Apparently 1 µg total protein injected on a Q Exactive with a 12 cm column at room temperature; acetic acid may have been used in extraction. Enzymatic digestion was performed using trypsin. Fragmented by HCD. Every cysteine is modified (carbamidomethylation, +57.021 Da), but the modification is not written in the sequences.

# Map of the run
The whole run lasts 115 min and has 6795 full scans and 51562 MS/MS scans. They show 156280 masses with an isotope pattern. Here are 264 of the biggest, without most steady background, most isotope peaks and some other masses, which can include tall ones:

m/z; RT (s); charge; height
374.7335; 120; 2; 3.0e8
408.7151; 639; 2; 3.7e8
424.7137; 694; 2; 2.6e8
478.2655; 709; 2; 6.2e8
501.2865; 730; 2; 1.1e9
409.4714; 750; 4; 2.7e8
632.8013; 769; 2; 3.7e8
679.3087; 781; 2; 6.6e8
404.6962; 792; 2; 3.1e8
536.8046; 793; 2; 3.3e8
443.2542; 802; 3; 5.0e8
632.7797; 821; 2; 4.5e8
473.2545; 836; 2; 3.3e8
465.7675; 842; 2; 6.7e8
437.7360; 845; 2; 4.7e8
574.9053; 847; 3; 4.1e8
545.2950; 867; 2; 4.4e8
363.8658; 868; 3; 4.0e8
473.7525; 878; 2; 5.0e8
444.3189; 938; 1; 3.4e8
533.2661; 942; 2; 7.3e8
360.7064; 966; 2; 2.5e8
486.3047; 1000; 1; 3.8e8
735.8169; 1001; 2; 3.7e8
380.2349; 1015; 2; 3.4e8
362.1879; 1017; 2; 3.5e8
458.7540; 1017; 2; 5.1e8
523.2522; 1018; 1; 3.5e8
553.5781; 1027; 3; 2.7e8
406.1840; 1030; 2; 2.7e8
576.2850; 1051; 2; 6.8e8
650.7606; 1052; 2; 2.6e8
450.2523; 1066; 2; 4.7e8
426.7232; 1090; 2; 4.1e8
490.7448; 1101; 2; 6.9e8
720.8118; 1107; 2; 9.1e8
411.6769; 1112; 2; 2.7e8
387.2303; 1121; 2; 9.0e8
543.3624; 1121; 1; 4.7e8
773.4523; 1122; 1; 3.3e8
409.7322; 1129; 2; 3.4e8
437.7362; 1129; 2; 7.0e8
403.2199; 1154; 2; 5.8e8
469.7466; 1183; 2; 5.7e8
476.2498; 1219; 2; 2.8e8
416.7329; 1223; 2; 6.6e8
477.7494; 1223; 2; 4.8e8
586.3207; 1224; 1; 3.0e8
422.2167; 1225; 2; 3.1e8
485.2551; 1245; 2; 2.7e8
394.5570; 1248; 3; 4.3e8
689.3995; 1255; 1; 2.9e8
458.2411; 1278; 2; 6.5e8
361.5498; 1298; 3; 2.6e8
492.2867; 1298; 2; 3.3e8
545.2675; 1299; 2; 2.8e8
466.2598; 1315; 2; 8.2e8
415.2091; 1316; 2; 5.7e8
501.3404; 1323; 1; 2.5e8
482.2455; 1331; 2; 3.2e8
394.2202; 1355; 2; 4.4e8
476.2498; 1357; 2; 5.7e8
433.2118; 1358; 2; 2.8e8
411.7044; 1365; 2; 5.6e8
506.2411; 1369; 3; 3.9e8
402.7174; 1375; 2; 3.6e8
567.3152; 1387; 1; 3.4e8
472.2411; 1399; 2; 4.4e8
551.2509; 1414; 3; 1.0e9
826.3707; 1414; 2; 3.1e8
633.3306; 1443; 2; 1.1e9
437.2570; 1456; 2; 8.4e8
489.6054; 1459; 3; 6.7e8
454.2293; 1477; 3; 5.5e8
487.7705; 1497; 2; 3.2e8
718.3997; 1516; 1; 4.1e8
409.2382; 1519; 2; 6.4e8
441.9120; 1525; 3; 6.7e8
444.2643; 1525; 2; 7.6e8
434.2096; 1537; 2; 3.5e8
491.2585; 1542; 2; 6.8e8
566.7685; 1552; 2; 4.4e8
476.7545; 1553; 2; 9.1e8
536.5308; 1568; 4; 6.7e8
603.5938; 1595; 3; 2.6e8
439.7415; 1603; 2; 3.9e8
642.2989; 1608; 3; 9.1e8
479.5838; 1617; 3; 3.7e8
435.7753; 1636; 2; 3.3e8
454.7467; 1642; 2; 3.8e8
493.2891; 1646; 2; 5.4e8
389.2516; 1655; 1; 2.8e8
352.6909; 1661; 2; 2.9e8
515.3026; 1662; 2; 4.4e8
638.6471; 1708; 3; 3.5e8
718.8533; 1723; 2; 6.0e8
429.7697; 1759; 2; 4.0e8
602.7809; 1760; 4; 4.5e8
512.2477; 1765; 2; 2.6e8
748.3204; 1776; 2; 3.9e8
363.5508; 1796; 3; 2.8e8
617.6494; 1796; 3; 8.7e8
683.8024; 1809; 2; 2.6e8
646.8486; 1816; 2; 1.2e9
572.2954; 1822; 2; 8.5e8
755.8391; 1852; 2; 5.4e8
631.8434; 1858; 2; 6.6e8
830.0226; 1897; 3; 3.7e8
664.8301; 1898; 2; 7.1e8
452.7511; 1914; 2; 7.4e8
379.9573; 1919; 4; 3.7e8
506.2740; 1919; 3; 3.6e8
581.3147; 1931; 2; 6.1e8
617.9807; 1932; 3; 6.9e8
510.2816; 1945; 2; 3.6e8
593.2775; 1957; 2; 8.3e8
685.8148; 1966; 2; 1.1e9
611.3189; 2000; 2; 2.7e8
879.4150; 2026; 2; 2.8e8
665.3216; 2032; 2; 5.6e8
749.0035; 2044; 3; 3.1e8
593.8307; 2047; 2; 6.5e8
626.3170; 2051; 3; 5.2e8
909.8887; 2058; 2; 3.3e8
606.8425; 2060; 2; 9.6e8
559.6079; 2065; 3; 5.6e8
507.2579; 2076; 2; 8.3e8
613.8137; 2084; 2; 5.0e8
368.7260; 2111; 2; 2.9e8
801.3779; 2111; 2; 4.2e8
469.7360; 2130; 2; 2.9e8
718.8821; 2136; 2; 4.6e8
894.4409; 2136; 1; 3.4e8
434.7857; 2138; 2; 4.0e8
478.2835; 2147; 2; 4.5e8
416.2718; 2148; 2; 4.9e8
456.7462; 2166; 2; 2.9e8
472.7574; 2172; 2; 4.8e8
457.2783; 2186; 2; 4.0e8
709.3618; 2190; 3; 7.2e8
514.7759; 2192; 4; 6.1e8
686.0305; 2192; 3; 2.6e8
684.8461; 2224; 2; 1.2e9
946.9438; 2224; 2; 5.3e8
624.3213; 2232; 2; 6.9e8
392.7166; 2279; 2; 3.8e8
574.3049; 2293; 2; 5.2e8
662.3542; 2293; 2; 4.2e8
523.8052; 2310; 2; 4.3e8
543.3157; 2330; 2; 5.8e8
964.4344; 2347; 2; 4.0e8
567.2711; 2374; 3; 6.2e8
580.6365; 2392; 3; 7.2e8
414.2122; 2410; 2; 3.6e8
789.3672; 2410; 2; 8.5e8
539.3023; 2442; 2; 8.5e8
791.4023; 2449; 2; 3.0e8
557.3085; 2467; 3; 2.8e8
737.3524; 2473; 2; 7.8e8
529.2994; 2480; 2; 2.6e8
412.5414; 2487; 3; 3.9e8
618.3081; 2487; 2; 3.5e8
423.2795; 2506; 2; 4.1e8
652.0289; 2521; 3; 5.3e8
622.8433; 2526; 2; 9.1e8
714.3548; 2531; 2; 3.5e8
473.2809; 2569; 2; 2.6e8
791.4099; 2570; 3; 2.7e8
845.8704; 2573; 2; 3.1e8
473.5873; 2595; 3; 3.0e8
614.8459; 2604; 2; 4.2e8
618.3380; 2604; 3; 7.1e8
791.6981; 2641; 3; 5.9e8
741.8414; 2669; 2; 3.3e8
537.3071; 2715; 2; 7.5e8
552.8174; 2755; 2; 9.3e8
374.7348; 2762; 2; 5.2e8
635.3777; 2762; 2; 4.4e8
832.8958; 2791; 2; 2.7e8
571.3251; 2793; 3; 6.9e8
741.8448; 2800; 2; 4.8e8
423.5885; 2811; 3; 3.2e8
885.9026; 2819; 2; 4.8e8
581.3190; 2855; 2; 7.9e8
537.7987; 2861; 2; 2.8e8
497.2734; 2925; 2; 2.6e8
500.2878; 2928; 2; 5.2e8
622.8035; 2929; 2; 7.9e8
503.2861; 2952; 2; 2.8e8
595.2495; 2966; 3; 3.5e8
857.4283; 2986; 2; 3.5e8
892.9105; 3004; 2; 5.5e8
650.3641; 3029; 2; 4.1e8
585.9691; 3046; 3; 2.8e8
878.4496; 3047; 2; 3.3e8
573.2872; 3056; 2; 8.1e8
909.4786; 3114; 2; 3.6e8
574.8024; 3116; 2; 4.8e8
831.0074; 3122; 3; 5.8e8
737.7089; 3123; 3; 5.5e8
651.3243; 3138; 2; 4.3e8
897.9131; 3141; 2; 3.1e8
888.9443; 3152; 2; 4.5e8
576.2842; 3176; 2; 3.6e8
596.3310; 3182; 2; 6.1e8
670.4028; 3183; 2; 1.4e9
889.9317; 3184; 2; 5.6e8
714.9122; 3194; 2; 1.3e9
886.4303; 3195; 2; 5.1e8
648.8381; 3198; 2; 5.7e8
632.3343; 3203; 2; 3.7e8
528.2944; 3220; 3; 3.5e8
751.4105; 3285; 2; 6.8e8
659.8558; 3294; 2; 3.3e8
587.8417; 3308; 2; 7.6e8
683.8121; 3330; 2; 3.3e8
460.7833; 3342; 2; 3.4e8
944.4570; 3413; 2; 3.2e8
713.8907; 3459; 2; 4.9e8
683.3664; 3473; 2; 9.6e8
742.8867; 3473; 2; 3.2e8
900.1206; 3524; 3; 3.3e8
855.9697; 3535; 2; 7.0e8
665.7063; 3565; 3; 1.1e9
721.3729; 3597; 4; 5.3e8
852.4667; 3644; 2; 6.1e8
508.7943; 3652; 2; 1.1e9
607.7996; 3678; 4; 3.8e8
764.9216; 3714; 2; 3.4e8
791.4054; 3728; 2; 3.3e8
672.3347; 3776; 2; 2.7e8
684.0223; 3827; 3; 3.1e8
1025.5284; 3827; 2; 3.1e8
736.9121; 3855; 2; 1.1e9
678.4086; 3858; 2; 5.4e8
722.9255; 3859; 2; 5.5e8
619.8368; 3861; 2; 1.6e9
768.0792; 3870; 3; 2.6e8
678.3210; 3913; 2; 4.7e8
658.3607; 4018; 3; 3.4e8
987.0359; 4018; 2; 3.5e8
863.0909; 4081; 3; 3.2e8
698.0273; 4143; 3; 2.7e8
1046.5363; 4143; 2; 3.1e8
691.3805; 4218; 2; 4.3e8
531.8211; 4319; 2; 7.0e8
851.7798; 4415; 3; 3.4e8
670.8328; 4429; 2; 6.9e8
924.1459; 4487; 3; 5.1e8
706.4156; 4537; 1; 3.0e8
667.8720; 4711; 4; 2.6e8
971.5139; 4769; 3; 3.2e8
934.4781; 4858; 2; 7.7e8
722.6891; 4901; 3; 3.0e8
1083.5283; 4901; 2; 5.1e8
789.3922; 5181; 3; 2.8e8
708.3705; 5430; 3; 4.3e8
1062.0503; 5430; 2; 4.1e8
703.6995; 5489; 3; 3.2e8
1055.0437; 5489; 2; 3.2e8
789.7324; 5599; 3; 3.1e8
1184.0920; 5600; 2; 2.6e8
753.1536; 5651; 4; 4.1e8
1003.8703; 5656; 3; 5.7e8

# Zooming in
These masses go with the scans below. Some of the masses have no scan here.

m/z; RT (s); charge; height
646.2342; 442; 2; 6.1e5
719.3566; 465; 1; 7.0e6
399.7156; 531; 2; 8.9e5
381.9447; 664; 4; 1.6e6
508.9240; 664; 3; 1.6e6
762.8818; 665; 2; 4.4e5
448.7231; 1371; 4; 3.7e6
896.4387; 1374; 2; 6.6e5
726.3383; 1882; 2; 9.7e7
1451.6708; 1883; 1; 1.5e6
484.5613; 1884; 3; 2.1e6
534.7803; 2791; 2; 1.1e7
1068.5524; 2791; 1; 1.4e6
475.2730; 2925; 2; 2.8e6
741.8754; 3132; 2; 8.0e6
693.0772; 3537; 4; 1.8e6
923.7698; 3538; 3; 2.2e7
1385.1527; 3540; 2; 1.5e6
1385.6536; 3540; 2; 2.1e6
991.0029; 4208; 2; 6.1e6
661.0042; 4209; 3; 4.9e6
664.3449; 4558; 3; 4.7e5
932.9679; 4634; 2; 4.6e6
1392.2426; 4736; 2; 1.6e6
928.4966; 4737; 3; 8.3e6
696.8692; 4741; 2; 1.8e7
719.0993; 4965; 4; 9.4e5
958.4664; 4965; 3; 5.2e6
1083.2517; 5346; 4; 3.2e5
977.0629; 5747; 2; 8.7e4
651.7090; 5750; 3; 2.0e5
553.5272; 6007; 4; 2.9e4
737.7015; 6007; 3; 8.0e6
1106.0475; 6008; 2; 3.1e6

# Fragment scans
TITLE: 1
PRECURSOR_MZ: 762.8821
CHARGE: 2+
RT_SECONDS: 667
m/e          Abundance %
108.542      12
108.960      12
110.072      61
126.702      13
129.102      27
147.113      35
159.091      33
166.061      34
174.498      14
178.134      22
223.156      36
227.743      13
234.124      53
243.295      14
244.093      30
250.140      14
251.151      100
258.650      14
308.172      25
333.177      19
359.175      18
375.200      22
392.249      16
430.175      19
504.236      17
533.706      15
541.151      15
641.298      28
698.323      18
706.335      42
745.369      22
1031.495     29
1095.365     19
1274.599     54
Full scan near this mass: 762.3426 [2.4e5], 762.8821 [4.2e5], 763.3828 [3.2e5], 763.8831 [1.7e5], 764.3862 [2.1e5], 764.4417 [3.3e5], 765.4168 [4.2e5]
Peaks accounted for: y1 +K = 147.113, y4 +NGG = 375.200, y5 +E = 504.236, y6 +H = 641.298, y10 = 1031.495, y13 +GSV = 1274.599, y14++ +H = 706.335, b2 +LH = 251.151, b3 +G = 308.172, y1-H2O = 129.102, a2 = 223.156, internal EN = 244.093, immonium H = 110.072
Likeliest peptide: LHGSVGYVAHENGGK [99%]

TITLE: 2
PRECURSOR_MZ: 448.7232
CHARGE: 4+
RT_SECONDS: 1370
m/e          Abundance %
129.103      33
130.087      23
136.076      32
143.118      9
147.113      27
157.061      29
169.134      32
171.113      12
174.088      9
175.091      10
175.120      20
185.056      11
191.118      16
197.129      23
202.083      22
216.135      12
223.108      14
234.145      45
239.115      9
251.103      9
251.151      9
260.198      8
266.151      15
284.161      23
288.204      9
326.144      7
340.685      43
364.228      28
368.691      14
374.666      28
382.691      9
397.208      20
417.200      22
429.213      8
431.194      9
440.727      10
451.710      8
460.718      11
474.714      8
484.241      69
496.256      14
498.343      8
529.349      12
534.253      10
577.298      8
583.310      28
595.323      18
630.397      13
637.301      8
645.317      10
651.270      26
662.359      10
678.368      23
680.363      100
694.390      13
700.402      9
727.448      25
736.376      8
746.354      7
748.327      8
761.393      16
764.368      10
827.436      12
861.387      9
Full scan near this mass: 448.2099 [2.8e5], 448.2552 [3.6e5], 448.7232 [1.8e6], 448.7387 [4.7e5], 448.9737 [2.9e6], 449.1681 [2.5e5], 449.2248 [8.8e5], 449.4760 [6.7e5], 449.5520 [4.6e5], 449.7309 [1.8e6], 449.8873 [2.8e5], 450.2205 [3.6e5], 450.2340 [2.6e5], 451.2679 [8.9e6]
Peaks accounted for: y1 +K = 147.113, y2 +S = 234.145, y3 +Y = 397.208, y4 +S = 484.241, y5 +V = 583.310, y6 +P = 680.363, y6++ = 340.685, y7 +F = 827.436, y11++ = 645.317, b2 +SN = 202.083, y1-H2O = 129.103, y1-NH3 = 130.087, y2-H2O = 216.135, y6-H2O = 662.359, b2-NH3 = 185.056, b9-NH3++ = 474.714, a2 = 174.088, internal PV-CO = 169.134, internal PV = 197.129, internal SY-CO = 223.108, internal HT = 239.115, internal SY = 251.103, internal LH = 251.151, internal PVS-H2O = 266.151, internal PVS = 284.161, internal HTS = 326.144, internal PVSYS = 534.253, immonium Y = 136.076
Likeliest peptide: SNSTLHTSHFPVSYSK [99%]

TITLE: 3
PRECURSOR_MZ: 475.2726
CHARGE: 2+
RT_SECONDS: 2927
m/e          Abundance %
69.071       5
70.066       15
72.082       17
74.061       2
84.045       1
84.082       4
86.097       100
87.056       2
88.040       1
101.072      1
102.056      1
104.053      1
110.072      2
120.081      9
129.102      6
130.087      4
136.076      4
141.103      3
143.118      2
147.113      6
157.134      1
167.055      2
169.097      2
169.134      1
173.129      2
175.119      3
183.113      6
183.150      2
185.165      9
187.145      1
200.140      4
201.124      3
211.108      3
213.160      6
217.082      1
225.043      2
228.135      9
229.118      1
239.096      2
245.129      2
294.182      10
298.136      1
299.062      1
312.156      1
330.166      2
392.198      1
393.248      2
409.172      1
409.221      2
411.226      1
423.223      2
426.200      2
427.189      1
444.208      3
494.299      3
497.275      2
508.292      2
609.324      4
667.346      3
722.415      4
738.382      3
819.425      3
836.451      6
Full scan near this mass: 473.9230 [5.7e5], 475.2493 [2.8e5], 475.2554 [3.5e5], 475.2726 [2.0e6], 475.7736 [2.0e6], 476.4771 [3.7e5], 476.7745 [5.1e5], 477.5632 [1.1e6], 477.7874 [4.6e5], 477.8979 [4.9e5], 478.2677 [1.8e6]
Peaks accounted for: y1 +K = 147.113, y2 +F = 294.182, y3 +V = 393.248, y4 +T = 494.299, y5 +D = 609.324, y6 +L = 722.415, y7 +N = 836.451, b2 +IN = 228.135, y1-H2O = 129.102, y1-NH3 = 130.087, y7-NH3 = 819.425, b2-NH3 = 211.108, a2 = 200.140, internal TV-CO = 173.129, internal TV-H2O = 183.113, internal TV = 201.124, internal DT = 217.082, internal LD = 229.118, internal LDT-H2O = 312.156, internal LDT = 330.166, internal NLDT = 444.208, immonium V = 72.082, immonium T = 74.061, immonium K-NH3 = 84.082, immonium L/I = 86.097, immonium N = 87.056, immonium D = 88.040, immonium F = 120.081
Likeliest peptide: INLDTVFK [99%]

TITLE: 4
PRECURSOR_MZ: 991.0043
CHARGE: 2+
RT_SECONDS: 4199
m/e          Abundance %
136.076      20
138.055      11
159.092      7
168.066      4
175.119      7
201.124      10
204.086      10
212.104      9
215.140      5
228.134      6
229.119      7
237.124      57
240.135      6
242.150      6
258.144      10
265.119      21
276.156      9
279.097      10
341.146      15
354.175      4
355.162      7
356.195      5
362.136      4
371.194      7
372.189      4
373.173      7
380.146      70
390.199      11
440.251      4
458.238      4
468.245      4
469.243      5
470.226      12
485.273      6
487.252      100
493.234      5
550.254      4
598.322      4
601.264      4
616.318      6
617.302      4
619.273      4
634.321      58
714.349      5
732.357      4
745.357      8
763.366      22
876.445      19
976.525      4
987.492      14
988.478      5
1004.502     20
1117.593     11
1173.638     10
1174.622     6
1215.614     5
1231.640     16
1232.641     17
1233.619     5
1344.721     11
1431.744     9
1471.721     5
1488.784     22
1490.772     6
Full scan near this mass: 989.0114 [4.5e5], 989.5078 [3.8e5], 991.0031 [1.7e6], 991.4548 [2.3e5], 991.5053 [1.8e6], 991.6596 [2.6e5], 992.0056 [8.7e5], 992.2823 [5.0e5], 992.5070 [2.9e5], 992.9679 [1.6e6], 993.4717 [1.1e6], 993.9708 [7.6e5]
Peaks accounted for: y2 +EK = 276.156, y3 +N = 390.199, y4 +P = 487.252, y5 +F = 634.321, y6 +E = 763.366, y7 +L = 876.445, y8 +Q = 1004.502, y9 +I = 1117.593, y10 +N = 1231.640, y10++ = 616.318, y11 +L = 1344.721, y12 +S = 1431.744, y13 +G = 1488.784, b2 +TY = 265.119, b3 +D = 380.146, b4 +L = 493.234, b5 +G = 550.254, y2-H2O = 258.144, y3-H2O = 372.189, y3-NH3 = 373.173, y4-H2O = 469.243, y4-NH3 = 470.226, y5-NH3 = 617.302, y6-H2O = 745.357, y8-NH3 = 987.492, y13-NH3 = 1471.721, b3-H2O = 362.136, b6-H2O = 619.273, b7-H2O = 732.357, a2 = 237.124, internal SL = 201.124, internal PN = 212.104, internal LN = 228.134, internal DL = 229.119, internal IQ = 242.150, internal YD = 279.097, internal PNE = 341.146, internal NIQ = 356.195, internal QLE = 371.194, immonium Y = 136.076, y10 iso1 = 1232.641
Likeliest peptide: TYDLGSLNIQLEFPNEK [99%]

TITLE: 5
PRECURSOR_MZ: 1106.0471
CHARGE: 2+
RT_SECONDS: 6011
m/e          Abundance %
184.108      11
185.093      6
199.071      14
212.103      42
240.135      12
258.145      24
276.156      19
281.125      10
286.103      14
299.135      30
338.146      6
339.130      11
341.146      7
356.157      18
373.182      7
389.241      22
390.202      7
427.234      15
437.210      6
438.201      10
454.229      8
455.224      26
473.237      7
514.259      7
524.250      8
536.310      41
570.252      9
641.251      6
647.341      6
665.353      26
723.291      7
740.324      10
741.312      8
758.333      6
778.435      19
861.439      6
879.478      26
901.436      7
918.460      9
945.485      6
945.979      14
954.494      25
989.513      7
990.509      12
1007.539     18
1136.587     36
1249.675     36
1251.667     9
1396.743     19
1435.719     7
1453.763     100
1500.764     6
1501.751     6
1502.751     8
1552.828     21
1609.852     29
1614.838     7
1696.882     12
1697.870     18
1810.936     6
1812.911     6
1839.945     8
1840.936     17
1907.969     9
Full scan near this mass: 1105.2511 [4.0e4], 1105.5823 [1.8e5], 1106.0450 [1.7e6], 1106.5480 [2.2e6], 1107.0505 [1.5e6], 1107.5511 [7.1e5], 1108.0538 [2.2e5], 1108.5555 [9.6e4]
Peaks accounted for: y2 +EK = 276.156, y3 +L = 389.241, y4 +F = 536.310, y5 +E = 665.353, y6 +L = 778.435, y7 +T = 879.478, y8 +Q = 1007.539, y9 +E = 1136.587, y10 +L = 1249.675, y11 +F = 1396.743, y12 +G = 1453.763, y13 +V = 1552.828, y14 +G = 1609.852, y15 +S = 1696.882, y16 +N = 1810.936, y17 +P = 1907.969, y17++ = 954.494, b8 = 758.333, y2-H2O = 258.145, y5-H2O = 647.341, y8-NH3 = 990.509, y17-H2O++ = 945.485, y17-NH3++ = 945.979, b2-H2O = 199.071, b3-H2O = 286.103, b7-H2O = 641.251, b8-H2O = 740.324, b8-NH3 = 741.312, internal PN-CO = 184.108, internal SP = 185.093, internal PN = 212.103, internal SPN-H2O = 281.125, internal SPN = 299.135, internal PNSG = 356.157, internal FLE = 390.202, internal PNSGV = 455.224
Likeliest peptide: DTSPNSGVGFLEQTLEFLEK [99%]

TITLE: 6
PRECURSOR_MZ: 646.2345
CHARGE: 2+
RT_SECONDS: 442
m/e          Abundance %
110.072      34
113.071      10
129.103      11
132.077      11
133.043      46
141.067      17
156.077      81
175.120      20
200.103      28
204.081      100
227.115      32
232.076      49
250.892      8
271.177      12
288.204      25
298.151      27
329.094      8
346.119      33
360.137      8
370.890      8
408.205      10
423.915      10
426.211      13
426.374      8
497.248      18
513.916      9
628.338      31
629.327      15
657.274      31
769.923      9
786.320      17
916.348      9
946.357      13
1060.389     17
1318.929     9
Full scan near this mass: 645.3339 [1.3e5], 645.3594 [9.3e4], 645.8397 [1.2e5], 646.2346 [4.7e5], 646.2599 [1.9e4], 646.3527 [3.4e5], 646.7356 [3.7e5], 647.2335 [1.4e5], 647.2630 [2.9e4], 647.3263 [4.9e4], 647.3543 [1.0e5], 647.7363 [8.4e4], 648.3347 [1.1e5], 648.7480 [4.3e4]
Peaks accounted for: y1 +H = 156.077, y2 +A = 227.115, y3 +A = 298.151, y4 +Q = 426.211, y5 +A = 497.248, y6 +C = 657.274, y7 +E = 786.320, y8 +C = 946.357, y9 +N = 1060.389, b2 +CA = 232.076, b3 +N = 346.119, b3-NH3 = 329.094, a1 = 133.043, a2 = 204.081, internal AQ = 200.103, internal CAQ = 360.137, immonium H = 110.072
Likeliest peptide: CANCECAQAAH [99%]

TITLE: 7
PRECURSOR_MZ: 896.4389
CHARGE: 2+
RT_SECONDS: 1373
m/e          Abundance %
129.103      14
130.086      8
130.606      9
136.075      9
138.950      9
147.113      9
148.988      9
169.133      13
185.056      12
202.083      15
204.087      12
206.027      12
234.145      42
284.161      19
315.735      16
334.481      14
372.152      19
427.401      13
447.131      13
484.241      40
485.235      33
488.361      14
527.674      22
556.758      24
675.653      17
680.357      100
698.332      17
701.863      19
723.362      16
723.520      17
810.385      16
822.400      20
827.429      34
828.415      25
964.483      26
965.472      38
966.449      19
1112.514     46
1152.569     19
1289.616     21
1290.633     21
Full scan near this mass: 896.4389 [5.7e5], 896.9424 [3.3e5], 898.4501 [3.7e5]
Same neutral mass as scan 2, in a different charge state and at about the same time. The peaks in common include scan 2's b2, y1, y2, y4, y6 and y7.
Peaks accounted for: y1 +K = 147.113, y2 +S = 234.145, y4 +SY = 484.241, y6 +PV = 680.357, y7 +F = 827.429, y8 +H = 964.483, y10 +TS = 1152.569, y11 +H = 1289.616, y12++ +L = 701.863, b2 +SN = 202.083, b10 = 1112.514, b10++ = 556.758, b13++ +PVS = 698.332, y1-H2O = 129.103, y1-NH3 = 130.086, b2-NH3 = 185.056, b4-H2O = 372.152, b5-H2O = 485.235, b8-H2O = 810.385, b12-H2O = 1290.633, internal PVS = 284.161, immonium Y = 136.075
Likeliest peptide: SNSTLHTSHFPVSYSK [99%]

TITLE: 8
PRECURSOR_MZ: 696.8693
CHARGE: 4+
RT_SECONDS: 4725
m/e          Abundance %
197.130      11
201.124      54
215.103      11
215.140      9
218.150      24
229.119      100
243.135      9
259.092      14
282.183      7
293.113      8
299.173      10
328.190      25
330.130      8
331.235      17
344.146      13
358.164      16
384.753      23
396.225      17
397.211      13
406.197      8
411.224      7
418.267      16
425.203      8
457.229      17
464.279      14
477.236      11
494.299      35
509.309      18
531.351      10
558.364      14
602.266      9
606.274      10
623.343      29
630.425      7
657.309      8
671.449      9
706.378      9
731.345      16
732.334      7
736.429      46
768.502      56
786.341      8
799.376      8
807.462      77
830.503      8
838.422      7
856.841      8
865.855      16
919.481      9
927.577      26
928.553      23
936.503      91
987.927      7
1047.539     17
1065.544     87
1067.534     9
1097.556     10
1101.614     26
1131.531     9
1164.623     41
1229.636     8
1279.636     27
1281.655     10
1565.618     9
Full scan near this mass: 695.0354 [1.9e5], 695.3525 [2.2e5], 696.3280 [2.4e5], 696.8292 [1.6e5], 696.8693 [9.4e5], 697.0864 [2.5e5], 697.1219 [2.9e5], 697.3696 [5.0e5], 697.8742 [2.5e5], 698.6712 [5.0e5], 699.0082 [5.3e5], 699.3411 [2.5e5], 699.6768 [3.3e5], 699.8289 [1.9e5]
Peaks accounted for: y4 = 418.267, y5 +I = 531.351, y6 +V = 630.425, y8 +AE = 830.503, y9++ +P = 464.279, y11 +SS = 1101.614, b2 +LS = 201.124, b7 = 732.334
Likeliest peptide: LSN(+0.98)GVEMPVIGLGTWQSSPAEVITAVK [55%]; or LSNGVEMPVIGLGTWQ(+0.98)SSPAEVITAVK [25%]; or LSNGVEMPVIGLGTWQSSPAEVITAVK via the M+1 peak [5%]
The 1 Da shift has two readings: isotope or deamidation.

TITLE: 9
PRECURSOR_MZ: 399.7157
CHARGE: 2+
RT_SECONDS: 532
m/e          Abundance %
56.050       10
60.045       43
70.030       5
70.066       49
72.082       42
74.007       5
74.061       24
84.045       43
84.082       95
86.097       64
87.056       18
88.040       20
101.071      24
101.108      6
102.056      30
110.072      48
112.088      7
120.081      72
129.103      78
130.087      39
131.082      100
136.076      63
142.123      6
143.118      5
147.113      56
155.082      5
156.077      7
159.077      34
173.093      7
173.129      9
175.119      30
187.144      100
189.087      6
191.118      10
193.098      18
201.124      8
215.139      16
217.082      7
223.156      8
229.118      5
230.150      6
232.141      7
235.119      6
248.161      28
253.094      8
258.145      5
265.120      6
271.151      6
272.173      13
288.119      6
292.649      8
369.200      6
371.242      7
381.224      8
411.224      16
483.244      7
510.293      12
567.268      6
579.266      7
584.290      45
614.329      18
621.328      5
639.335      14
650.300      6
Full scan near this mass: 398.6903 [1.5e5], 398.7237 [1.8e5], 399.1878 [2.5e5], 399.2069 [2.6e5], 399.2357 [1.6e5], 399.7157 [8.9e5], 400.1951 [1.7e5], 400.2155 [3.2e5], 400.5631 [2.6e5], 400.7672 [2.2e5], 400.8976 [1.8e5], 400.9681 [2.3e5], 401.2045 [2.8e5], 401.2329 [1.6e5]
Peaks accounted for: y1 +R = 175.119, y2 +G = 232.141, y3 +H = 369.200, y4 +N = 483.244, y5 +T = 584.290, y5++ = 292.649, b2 +TI = 215.139, y5-NH3 = 567.268, a1 = 74.061, a2 = 187.144, immonium L/I = 86.097, immonium N = 87.056, immonium H = 110.072, immonium R-NH3 = 112.088
Likeliest peptide: TITNHGR [70%]

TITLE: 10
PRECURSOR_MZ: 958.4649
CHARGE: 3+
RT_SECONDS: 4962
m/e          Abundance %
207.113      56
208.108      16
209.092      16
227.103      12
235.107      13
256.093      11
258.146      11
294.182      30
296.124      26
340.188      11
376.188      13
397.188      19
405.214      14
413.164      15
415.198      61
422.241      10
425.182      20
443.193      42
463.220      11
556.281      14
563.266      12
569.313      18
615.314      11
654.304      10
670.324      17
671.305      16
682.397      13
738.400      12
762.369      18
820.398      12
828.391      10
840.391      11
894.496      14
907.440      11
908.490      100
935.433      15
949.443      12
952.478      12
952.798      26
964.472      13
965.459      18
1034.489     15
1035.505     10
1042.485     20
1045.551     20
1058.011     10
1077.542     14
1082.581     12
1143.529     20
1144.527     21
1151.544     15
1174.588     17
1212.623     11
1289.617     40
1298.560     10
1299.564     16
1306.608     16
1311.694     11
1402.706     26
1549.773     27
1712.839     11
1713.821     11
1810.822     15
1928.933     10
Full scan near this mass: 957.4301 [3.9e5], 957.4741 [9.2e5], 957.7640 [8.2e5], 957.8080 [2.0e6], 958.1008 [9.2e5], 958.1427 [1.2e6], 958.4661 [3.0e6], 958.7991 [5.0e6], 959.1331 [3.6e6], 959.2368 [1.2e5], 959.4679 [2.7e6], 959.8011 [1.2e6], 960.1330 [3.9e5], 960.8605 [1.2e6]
Peaks accounted for: y2 +FK = 294.182, y3 +Q = 422.241, y4 +F = 569.313, y5 +L = 682.397, y7 +PE = 908.490, y8 +H = 1045.551, y9 +E = 1174.588, y10 +D = 1289.617, y11 +I = 1402.706, y12 +F = 1549.773, y13 +Y = 1712.839, y14++ +T = 907.440, y17++ +SVD = 1058.011, y3-NH3 = 405.214, b2-H2O = 208.108, b2-NH3 = 209.092, b3-NH3 = 296.124, b4-NH3 = 443.193, b5-NH3 = 556.281, b6-H2O = 670.324, b6-NH3 = 671.305, b8-H2O = 828.391, b10-H2O = 1042.485, b11-H2O = 1143.529, b11-NH3 = 1144.527, b12-H2O = 1306.608, b16-H2O = 1810.822, internal SF-CO = 207.113, internal PE = 227.103, internal SF = 235.107, internal ASV = 258.146, internal PEL = 340.188, internal FLD = 376.188, internal SFLD = 463.220, internal PELFQ = 615.314
Likeliest peptide: QPSFLDASVDTYFIDEHPELFQFK [99%]

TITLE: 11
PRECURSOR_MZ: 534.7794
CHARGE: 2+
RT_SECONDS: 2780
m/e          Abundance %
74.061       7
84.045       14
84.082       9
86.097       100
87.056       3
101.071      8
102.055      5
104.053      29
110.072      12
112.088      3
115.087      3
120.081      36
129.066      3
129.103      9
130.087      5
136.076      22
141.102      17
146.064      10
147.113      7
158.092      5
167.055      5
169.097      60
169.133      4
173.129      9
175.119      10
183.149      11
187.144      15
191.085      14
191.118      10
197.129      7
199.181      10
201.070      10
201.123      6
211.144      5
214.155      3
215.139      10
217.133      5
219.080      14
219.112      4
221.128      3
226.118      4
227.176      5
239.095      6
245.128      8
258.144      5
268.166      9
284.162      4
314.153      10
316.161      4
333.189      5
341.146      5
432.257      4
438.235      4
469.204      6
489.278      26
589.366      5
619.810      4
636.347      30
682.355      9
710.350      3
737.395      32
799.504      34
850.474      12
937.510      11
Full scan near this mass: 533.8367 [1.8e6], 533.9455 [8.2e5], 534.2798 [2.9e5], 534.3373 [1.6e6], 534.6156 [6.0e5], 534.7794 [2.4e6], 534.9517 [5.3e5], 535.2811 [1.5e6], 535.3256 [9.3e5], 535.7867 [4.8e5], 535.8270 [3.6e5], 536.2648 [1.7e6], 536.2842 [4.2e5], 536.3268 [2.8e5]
Peaks accounted for: y1 +R = 175.119, y3 +TG = 333.189, y4 +V = 432.257, y5 +G = 489.278, y6 +F = 636.347, y7 +T = 737.395, y8 +L = 850.474, y9 +S = 937.510, b2 +MS = 219.080, y1-NH3 = 158.092, y3-NH3 = 316.161, b2-H2O = 201.070, b3-H2O = 314.153, a2 = 191.085, internal SL-CO = 173.129, internal LT-CO = 187.144, internal LT-H2O = 197.129, internal SL = 201.123, internal LT = 215.139, internal GVT = 258.144, immonium T = 74.061, immonium L/I = 86.097, immonium M = 104.053, immonium R-NH3 = 112.088, immonium F = 120.081
Likeliest peptide: MSLTFGVTGR [99%]

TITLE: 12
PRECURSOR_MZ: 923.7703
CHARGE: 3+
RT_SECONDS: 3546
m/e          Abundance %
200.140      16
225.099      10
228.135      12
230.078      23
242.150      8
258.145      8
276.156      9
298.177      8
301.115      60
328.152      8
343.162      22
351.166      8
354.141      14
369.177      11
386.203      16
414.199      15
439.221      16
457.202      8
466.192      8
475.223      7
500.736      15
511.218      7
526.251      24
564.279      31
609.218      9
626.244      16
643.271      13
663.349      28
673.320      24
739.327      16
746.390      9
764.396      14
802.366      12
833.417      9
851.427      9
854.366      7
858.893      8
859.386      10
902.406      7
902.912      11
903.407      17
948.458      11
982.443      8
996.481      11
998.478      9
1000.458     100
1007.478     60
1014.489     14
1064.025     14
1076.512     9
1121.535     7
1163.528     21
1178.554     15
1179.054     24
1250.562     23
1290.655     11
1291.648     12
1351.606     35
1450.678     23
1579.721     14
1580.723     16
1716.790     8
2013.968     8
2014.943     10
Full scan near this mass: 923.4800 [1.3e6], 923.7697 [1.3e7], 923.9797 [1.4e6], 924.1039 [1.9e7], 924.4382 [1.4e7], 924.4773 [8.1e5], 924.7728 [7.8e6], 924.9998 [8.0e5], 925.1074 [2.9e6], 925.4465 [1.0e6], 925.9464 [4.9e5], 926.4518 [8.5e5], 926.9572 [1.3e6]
Peaks accounted for: y2 +EK = 276.156, y3 +Y = 439.221, y4 +S = 526.251, y5 +F = 673.320, y6 +E = 802.366, y7 +T = 903.407, y8 +P = 1000.458, y8++ = 500.736, y9 +Y = 1163.528, y10 +S = 1250.562, y11 +T = 1351.606, y12 +V = 1450.678, y13 +E = 1579.721, y14 +H = 1716.790, y14++ = 858.893, y15++ +S = 902.406, y17++ +PL = 1007.478, y18++ +I = 1064.025, y19++ +D = 1121.535, y20++ +N = 1178.554, b3 +ADN = 301.115, b4 +L = 414.199, b6 +ND = 643.271, y2-H2O = 258.145, y17-H2O++ = 998.478, b5-NH3 = 511.218, b6-NH3 = 626.244, b7-NH3 = 739.327, a4 = 386.203, internal NL-CO = 200.140, internal SH = 225.099, internal NL = 228.135, internal DN = 230.078, internal PLS = 298.177, internal PTE = 328.152, internal DNL = 343.162, internal SHE = 354.141, internal DNLN = 457.202, internal PTEF = 475.223, internal PLSHE = 564.279, internal PLSHEV = 663.349, y15++ iso1 = 902.912, y20++ iso1 = 1179.054, y13 iso1 = 1580.723
Likeliest peptide: ADNLNDIPLSHEVTSYPTEFSYEK [99%]

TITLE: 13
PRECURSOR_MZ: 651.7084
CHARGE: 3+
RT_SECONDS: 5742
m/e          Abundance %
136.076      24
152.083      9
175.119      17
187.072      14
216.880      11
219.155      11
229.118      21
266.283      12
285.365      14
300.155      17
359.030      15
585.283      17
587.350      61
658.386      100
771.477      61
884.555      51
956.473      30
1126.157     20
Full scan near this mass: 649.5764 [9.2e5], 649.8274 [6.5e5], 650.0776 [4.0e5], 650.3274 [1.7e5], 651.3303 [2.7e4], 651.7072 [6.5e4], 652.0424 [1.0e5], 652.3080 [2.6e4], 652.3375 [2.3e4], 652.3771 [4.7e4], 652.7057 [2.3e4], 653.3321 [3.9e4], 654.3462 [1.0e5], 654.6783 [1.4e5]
Peaks accounted for: y1 +R = 175.119, y5 = 587.350, y6 +A = 658.386, y7 +L = 771.477, y8 +L = 884.555, b2 +LD = 229.118, b5 +ENL = 585.283, b9 = 956.473, internal GE = 187.072, internal GEL = 300.155
Likeliest peptide: LDENLTGNVLLLAGELIR [90%]

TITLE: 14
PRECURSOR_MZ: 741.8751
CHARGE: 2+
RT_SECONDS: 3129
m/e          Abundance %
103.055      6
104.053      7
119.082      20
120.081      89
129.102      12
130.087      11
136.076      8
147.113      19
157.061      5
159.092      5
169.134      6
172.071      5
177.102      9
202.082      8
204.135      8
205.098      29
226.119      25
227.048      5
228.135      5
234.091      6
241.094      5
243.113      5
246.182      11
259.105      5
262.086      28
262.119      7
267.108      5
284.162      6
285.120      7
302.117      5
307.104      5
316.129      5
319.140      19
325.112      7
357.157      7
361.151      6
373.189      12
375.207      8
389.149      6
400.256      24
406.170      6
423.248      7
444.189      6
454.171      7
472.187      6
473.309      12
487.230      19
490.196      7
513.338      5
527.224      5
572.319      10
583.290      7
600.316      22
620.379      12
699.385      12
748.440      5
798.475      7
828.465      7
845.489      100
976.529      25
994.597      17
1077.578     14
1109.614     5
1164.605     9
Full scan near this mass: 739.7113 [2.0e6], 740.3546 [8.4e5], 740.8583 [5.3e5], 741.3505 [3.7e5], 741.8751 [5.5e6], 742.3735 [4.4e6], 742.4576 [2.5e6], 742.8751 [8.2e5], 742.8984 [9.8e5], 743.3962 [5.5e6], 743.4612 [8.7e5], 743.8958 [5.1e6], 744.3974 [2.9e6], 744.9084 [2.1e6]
Peaks accounted for: y1 +K = 147.113, y2 +V = 246.182, y4 +NL = 473.309, y5 +F = 620.379, y6 +Q = 748.440, y7 +P = 845.489, y7++ = 423.248, y8 +M = 976.529, y9 +T = 1077.578, y10 +S = 1164.605, b2 +FG = 205.098, b3 +N = 319.140, b4 +S = 406.170, y1-H2O = 129.102, y1-NH3 = 130.087, y7-NH3 = 828.465, b3-NH3 = 302.117, b4-NH3 = 389.149, b5-NH3 = 490.196, a2 = 177.102, internal GN = 172.071, internal NS = 202.082, internal PQ = 226.119, internal NL = 228.135, internal GNS-H2O = 241.094, internal GNS = 259.105, internal FN = 262.119, internal MPQ = 357.157, internal PQF = 373.189, internal PQFN = 487.230, internal PQFNL = 600.316, internal PQFNLV = 699.385, immonium M = 104.053, immonium F = 120.081
Likeliest peptide: FGNSTMPQFNLVK [99%]
Apparently also in the isolation window: TCLDPVGEVLPVGK (2+, m/z 742.40): y2 = 204.135, b2 = 262.086, y4 = 400.256, y5 = 513.338, y8 = 798.475, y10 = 994.597

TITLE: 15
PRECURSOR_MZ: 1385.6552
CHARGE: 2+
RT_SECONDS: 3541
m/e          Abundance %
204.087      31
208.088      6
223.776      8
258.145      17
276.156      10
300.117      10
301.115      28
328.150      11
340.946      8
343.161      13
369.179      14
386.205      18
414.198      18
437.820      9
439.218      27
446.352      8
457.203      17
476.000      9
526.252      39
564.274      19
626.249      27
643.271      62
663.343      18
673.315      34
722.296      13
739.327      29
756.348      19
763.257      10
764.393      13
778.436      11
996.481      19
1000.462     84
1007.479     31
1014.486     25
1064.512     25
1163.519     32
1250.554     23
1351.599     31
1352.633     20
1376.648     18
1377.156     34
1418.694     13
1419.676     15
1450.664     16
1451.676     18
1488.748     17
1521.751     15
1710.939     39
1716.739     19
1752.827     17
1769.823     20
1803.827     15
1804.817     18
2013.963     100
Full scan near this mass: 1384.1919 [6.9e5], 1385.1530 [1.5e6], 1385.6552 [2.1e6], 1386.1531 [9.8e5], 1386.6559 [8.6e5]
Peaks accounted for: y2 +EK = 276.156, y3 +Y = 439.218, y4 +S = 526.252, y5 +F = 673.315, y8 +PTE = 1000.462, y9 +Y = 1163.519, y10 +S = 1250.554, y11 +T = 1351.599, y12 +V = 1450.664, y15 +SHE = 1803.827, y17 +PL = 2013.963, y17++ = 1007.479, b3 +ADN = 301.115, b4 +L = 414.198, b6 +ND = 643.271, b7 +I = 756.348, b13 = 1418.694, b16 +TSY = 1769.823, y2-H2O = 258.145, b6-NH3 = 626.249, b7-NH3 = 739.327, b16-NH3 = 1752.827, a4 = 386.205, precursor-NH3++ = 1376.648, internal PTE = 328.150, internal DNL = 343.161, internal DNLN = 457.203, internal PLSHE = 564.274, internal PLSHEV = 663.343, precursor-NH3++ iso1 = 1377.156, y12 iso1 = 1451.676, y15 iso1 = 1804.817
Likeliest peptide: ADNLNDIPLSHEVTSYPTEFSYEK via the M+1 peak [99%]

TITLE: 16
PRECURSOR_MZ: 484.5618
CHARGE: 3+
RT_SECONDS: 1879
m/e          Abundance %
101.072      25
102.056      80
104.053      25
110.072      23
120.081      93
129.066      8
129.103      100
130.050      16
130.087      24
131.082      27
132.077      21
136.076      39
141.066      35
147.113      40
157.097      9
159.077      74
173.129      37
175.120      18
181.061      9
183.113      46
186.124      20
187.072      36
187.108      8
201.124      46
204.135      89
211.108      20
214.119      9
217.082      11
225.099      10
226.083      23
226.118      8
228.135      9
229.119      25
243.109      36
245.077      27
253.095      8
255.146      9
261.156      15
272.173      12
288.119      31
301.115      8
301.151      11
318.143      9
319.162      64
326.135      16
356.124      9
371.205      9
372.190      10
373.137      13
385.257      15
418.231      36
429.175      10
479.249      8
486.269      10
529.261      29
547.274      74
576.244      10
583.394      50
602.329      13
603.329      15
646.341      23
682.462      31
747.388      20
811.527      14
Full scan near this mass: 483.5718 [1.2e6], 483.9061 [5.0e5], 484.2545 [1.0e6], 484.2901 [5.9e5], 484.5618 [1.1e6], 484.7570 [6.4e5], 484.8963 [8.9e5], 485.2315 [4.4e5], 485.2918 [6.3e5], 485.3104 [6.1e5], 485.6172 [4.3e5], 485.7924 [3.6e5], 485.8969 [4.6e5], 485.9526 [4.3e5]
Peaks accounted for: y1 +K = 147.113, y2 +G = 204.135, y3 +D = 319.162, y4 +V = 418.231, y5 +E = 547.274, y6 +V = 646.341, y7 +T = 747.388, b2 +GE = 187.072, b3 +N = 301.115, b4 +Q = 429.175, b5 +F = 576.244, y1-H2O = 129.103, y1-NH3 = 130.087, y2-H2O = 186.124, y2-NH3 = 187.108, y3-H2O = 301.151, y5-H2O = 529.261, a2 = 159.077, immonium Q = 101.072, immonium E = 102.056, immonium F = 120.081
Likeliest peptide: GENQFETVEVDGK [99%]

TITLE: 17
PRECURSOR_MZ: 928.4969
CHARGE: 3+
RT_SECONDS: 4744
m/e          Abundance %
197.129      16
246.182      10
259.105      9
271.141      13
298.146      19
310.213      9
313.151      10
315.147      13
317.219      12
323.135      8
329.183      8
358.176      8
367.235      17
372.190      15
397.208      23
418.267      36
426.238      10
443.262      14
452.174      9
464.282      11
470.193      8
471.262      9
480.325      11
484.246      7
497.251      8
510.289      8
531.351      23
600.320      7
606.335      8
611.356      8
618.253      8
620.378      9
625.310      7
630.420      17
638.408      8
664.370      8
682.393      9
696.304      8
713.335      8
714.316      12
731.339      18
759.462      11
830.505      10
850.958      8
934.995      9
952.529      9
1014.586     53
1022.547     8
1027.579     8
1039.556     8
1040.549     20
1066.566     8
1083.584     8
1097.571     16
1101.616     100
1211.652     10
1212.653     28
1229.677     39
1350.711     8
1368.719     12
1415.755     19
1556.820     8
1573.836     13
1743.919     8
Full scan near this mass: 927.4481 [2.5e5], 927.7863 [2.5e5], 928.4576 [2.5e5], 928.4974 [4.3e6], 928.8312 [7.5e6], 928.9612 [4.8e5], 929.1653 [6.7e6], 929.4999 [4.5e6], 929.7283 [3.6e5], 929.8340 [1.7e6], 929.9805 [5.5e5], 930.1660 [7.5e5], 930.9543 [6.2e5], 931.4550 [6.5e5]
Peaks accounted for: y2 +VK = 246.182, y3 +A = 317.219, y4 +T = 418.267, y5 +I = 531.351, y6 +V = 630.420, y7 +E = 759.462, y8 +A = 830.505, y9++ +P = 464.282, y10 +S = 1014.586, y11 +S = 1101.616, y12 +Q = 1229.677, y13 +W = 1415.755, y15 +GT = 1573.836, y17 +GL = 1743.919, b4 = 372.190, b5 +V = 471.262, b7 +EM = 731.339, b10 +PVI = 1040.549, b11 +G = 1097.571, b14 +LGT = 1368.719, y12-NH3 = 1212.653, y12-H2O++ = 606.335, b7-H2O = 713.335, b7-NH3 = 714.316, b10-H2O = 1022.547, b14-H2O = 1350.711, a5 = 443.262, internal PV = 197.129, internal SNG = 259.105, internal NGV = 271.141, internal PVI = 310.213, internal WQ = 315.147, internal GLGT = 329.183, internal PVIG = 367.235, internal PAEV = 397.208, internal PAEVI = 510.289
Likeliest peptide: LSNGVEMPVIGLGTWQSSPAEVITAVK [99%]

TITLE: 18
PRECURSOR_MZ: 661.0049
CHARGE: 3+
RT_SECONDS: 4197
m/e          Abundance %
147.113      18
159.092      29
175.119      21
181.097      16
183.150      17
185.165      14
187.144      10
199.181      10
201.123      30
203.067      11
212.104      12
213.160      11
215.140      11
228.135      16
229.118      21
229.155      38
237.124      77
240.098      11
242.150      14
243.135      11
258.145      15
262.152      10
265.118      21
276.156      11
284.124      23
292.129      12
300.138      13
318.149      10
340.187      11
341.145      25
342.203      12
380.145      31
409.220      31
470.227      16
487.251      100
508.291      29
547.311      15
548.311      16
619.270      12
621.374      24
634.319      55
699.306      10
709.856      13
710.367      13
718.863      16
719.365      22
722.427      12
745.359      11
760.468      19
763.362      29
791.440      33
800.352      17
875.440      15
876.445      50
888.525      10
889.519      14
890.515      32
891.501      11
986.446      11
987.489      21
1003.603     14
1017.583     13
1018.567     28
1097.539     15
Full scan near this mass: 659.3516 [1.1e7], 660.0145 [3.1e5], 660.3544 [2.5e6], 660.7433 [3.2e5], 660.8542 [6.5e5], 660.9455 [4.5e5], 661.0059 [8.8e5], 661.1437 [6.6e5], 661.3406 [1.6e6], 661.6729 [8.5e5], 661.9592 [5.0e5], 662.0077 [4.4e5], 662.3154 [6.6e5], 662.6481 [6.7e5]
The same neutral mass as scan 4, in a different charge state and at about the same time. Recurring here: scan 4's b2, b3, y2, y4, y5, y6 and y7.
Peaks accounted for: y1 +K = 147.113, y2 +E = 276.156, y4 +PN = 487.251, y5 +F = 634.319, y6 +E = 763.362, y7 +L = 876.445, b2 +TY = 265.118, b3 +D = 380.145, y2-H2O = 258.145, y4-NH3 = 470.227, y6-H2O = 745.359, b6-H2O = 619.270, a2 = 237.124, internal PNE = 341.145
Likeliest peptide: TYDLGSLNIQLEFPNEK [99%]

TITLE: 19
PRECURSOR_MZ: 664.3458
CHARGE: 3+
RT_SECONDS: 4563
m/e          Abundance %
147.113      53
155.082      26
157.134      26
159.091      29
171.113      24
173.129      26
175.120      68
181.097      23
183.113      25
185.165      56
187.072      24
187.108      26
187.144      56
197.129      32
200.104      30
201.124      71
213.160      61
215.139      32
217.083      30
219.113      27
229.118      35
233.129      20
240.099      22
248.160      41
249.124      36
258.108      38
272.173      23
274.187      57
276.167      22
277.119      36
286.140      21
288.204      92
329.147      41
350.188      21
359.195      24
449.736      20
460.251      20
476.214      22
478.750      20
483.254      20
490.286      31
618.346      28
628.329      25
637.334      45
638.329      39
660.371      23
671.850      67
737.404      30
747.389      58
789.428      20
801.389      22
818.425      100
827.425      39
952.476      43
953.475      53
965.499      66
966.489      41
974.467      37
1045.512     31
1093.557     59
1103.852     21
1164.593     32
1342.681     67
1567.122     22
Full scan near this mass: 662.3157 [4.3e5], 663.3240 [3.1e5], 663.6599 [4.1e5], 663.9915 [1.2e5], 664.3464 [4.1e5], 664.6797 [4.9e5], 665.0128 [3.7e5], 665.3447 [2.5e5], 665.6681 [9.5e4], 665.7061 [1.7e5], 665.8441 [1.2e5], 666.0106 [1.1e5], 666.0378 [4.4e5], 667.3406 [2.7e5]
Peaks accounted for: y1 +K = 147.113, y2 +T = 248.160, y4 +LE = 490.286, y5 +Q = 618.346, y6 +E = 747.389, y7 +A = 818.425, y8 +F = 965.499, y8++ = 483.254, y10 +GA = 1093.557, y11 +A = 1164.593, b2 +VS = 187.108, b7 = 628.329, b9 +AQ = 827.425, y3-H2O = 359.195, internal AGA = 200.104, internal GEA-H2O = 240.099, internal GEA = 258.108, internal AEQ = 329.147, internal FAEQ = 476.214
Likeliest peptide: VSLGEAAAQAGAFAEQLETK [99%]

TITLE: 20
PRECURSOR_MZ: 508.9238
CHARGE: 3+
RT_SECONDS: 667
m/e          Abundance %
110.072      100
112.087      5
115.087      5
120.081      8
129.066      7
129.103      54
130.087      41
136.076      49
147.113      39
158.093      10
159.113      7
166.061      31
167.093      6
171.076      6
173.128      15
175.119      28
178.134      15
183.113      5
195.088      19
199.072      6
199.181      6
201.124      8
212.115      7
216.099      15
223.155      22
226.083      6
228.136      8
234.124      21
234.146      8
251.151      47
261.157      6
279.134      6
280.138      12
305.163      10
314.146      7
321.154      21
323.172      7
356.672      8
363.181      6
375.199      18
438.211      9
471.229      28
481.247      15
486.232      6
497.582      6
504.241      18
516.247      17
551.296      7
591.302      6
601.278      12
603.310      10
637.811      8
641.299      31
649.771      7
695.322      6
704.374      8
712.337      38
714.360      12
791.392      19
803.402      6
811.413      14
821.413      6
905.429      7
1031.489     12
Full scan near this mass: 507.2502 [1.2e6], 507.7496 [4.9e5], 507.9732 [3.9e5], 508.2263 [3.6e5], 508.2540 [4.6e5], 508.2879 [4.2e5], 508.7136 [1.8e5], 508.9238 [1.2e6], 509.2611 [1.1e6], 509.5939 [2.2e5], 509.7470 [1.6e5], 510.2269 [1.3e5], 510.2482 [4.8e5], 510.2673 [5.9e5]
Same neutral mass as scan 1, at another charge and at about the same time. Shared peaks include that scan's b2, y1, y4, y5, y6 and y10.
Peaks accounted for: y1 +K = 147.113, y3 +GG = 261.157, y4 +N = 375.199, y5 +E = 504.241, y6 +H = 641.299, y6++ = 321.154, y7 +A = 712.337, y7++ = 356.672, y8 +V = 811.413, y10 +GY = 1031.489, y10++ = 516.247, y13++ +GSV = 637.811, y14+++ +H = 471.229, b2 +LH = 251.151, b6 = 551.296, b7 +Y = 714.360, y1-H2O = 129.103, y1-NH3 = 130.087, y5-H2O = 486.232, a2 = 223.155, internal HG-CO = 167.093, internal HG = 195.088, immonium H = 110.072, immonium Y = 136.076
Likeliest peptide: LHGSVGYVAHENGGK [99%]

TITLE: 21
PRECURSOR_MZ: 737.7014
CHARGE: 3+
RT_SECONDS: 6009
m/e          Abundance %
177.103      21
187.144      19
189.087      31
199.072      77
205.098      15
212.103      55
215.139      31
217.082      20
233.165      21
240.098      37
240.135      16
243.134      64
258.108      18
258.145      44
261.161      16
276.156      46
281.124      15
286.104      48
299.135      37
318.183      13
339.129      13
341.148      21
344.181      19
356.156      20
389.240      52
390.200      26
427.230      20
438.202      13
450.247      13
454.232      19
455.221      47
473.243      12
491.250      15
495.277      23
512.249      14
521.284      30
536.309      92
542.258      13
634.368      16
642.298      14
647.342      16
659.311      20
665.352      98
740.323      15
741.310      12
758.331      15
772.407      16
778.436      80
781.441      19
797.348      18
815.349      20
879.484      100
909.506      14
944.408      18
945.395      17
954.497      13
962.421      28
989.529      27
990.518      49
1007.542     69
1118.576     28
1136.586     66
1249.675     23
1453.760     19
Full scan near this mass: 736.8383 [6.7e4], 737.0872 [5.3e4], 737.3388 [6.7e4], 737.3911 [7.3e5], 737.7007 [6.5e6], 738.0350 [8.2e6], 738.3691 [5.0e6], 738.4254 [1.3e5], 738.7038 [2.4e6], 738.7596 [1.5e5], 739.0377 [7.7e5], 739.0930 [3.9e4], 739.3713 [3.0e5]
Same neutral mass as scan 5, in a different charge state and at about the same time. Recurring here: scan 5's y5, y6, y7, y8, y9, y10, y12 and y17++.
Peaks accounted for: y2 +EK = 276.156, y3 +L = 389.240, y4 +F = 536.309, y5 +E = 665.352, y6 +L = 778.436, y7 +T = 879.484, y8 +Q = 1007.542, y9 +E = 1136.586, y10 +L = 1249.675, y12 +GF = 1453.760, y17++ = 954.497, b2 +DT = 217.082, b8 = 758.331, b9 +G = 815.349, b10 +F = 962.421, y2-H2O = 258.145, y5-H2O = 647.342, y8-H2O = 989.529, y8-NH3 = 990.518, y9-H2O = 1118.576, b2-H2O = 199.072, b3-H2O = 286.104, b8-H2O = 740.323, b8-NH3 = 741.310, b9-H2O = 797.348, b10-H2O = 944.408, b10-NH3 = 945.395, a2 = 189.087, internal GF-CO = 177.103, internal TL-CO = 187.144, internal GF = 205.098, internal PN = 212.103, internal TL = 215.139, internal FL-CO = 233.165, internal EQ-H2O = 240.098, internal LE = 243.134, internal EQ = 258.108, internal FL = 261.161, internal SPN-H2O = 281.124, internal SPN = 299.135, internal GFL = 318.183, internal TLE = 344.181, internal PNSG = 356.156, internal TLEF = 491.250, internal PNSGVG = 512.249
Likeliest peptide: DTSPNSGVGFLEQTLEFLEK [99%]
Apparently also in the isolation window: LSGLPELDEAYIQFLAGAFR (3+, m/z 737.39): y4 = 450.247, y5 = 521.284, y6 = 634.368, y7 = 781.441

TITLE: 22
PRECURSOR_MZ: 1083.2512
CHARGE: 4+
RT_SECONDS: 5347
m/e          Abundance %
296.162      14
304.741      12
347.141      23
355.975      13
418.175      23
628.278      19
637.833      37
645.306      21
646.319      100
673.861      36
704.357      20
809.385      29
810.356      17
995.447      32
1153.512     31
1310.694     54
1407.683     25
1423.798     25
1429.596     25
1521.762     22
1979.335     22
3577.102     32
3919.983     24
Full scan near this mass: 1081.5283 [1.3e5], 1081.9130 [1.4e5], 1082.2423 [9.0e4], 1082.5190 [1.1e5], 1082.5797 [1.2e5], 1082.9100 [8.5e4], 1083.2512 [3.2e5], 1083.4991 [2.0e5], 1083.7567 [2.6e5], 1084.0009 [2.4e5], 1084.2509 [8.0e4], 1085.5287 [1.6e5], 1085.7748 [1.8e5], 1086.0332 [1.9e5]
Peaks accounted for: y5 = 646.319, y6 +Y = 809.385, y8 +GE = 995.447, y10 +GT = 1153.512, b3 +SCV = 347.141, b4 +A = 418.175, b6 +LN = 645.306, b6-NH3 = 628.278
Likeliest peptide: SCVALNPVVNIATMHDITDIPEWCYFEGTGEYPDWTK via the M+1 peak [55%]

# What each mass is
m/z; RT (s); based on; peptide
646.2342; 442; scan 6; CANCECAQAAH
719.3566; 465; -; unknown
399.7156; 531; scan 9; TITNHGR (uncertain)
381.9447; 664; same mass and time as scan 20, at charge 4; LHGSVGYVAHENGGK
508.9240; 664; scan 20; LHGSVGYVAHENGGK
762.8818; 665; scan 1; LHGSVGYVAHENGGK
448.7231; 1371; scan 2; SNSTLHTSHFPVSYSK
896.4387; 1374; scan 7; SNSTLHTSHFPVSYSK
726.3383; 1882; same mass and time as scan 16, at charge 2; GENQFETVEVDGK
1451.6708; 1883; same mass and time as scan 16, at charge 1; GENQFETVEVDGK
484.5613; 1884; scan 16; GENQFETVEVDGK
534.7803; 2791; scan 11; MSLTFGVTGR
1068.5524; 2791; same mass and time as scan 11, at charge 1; MSLTFGVTGR
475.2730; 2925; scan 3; INLDTVFK
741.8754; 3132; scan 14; FGNSTMPQFNLVK
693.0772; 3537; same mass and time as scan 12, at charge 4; ADNLNDIPLSHEVTSYPTEFSYEK
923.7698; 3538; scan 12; ADNLNDIPLSHEVTSYPTEFSYEK
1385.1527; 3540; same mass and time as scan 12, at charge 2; ADNLNDIPLSHEVTSYPTEFSYEK
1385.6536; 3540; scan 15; ADNLNDIPLSHEVTSYPTEFSYEK via the M+1 peak
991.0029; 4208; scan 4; TYDLGSLNIQLEFPNEK
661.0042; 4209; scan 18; TYDLGSLNIQLEFPNEK
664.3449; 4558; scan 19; VSLGEAAAQAGAFAEQLETK
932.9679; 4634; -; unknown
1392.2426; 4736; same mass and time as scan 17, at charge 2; LSNGVEMPVIGLGTWQSSPAEVITAVK
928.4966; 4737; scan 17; LSNGVEMPVIGLGTWQSSPAEVITAVK
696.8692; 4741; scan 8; LSN(+0.98)GVEMPVIGLGTWQSSPAEVITAVK (uncertain)
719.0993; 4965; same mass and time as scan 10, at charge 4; QPSFLDASVDTYFIDEHPELFQFK
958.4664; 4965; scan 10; QPSFLDASVDTYFIDEHPELFQFK
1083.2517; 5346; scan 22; SCVALNPVVNIATMHDITDIPEWCYFEGTGEYPDWTK via the M+1 peak (uncertain)
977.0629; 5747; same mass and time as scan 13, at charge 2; LDENLTGNVLLLAGELIR
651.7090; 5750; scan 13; LDENLTGNVLLLAGELIR
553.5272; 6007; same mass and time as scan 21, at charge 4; DTSPNSGVGFLEQTLEFLEK
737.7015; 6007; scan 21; DTSPNSGVGFLEQTLEFLEK
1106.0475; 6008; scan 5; DTSPNSGVGFLEQTLEFLEK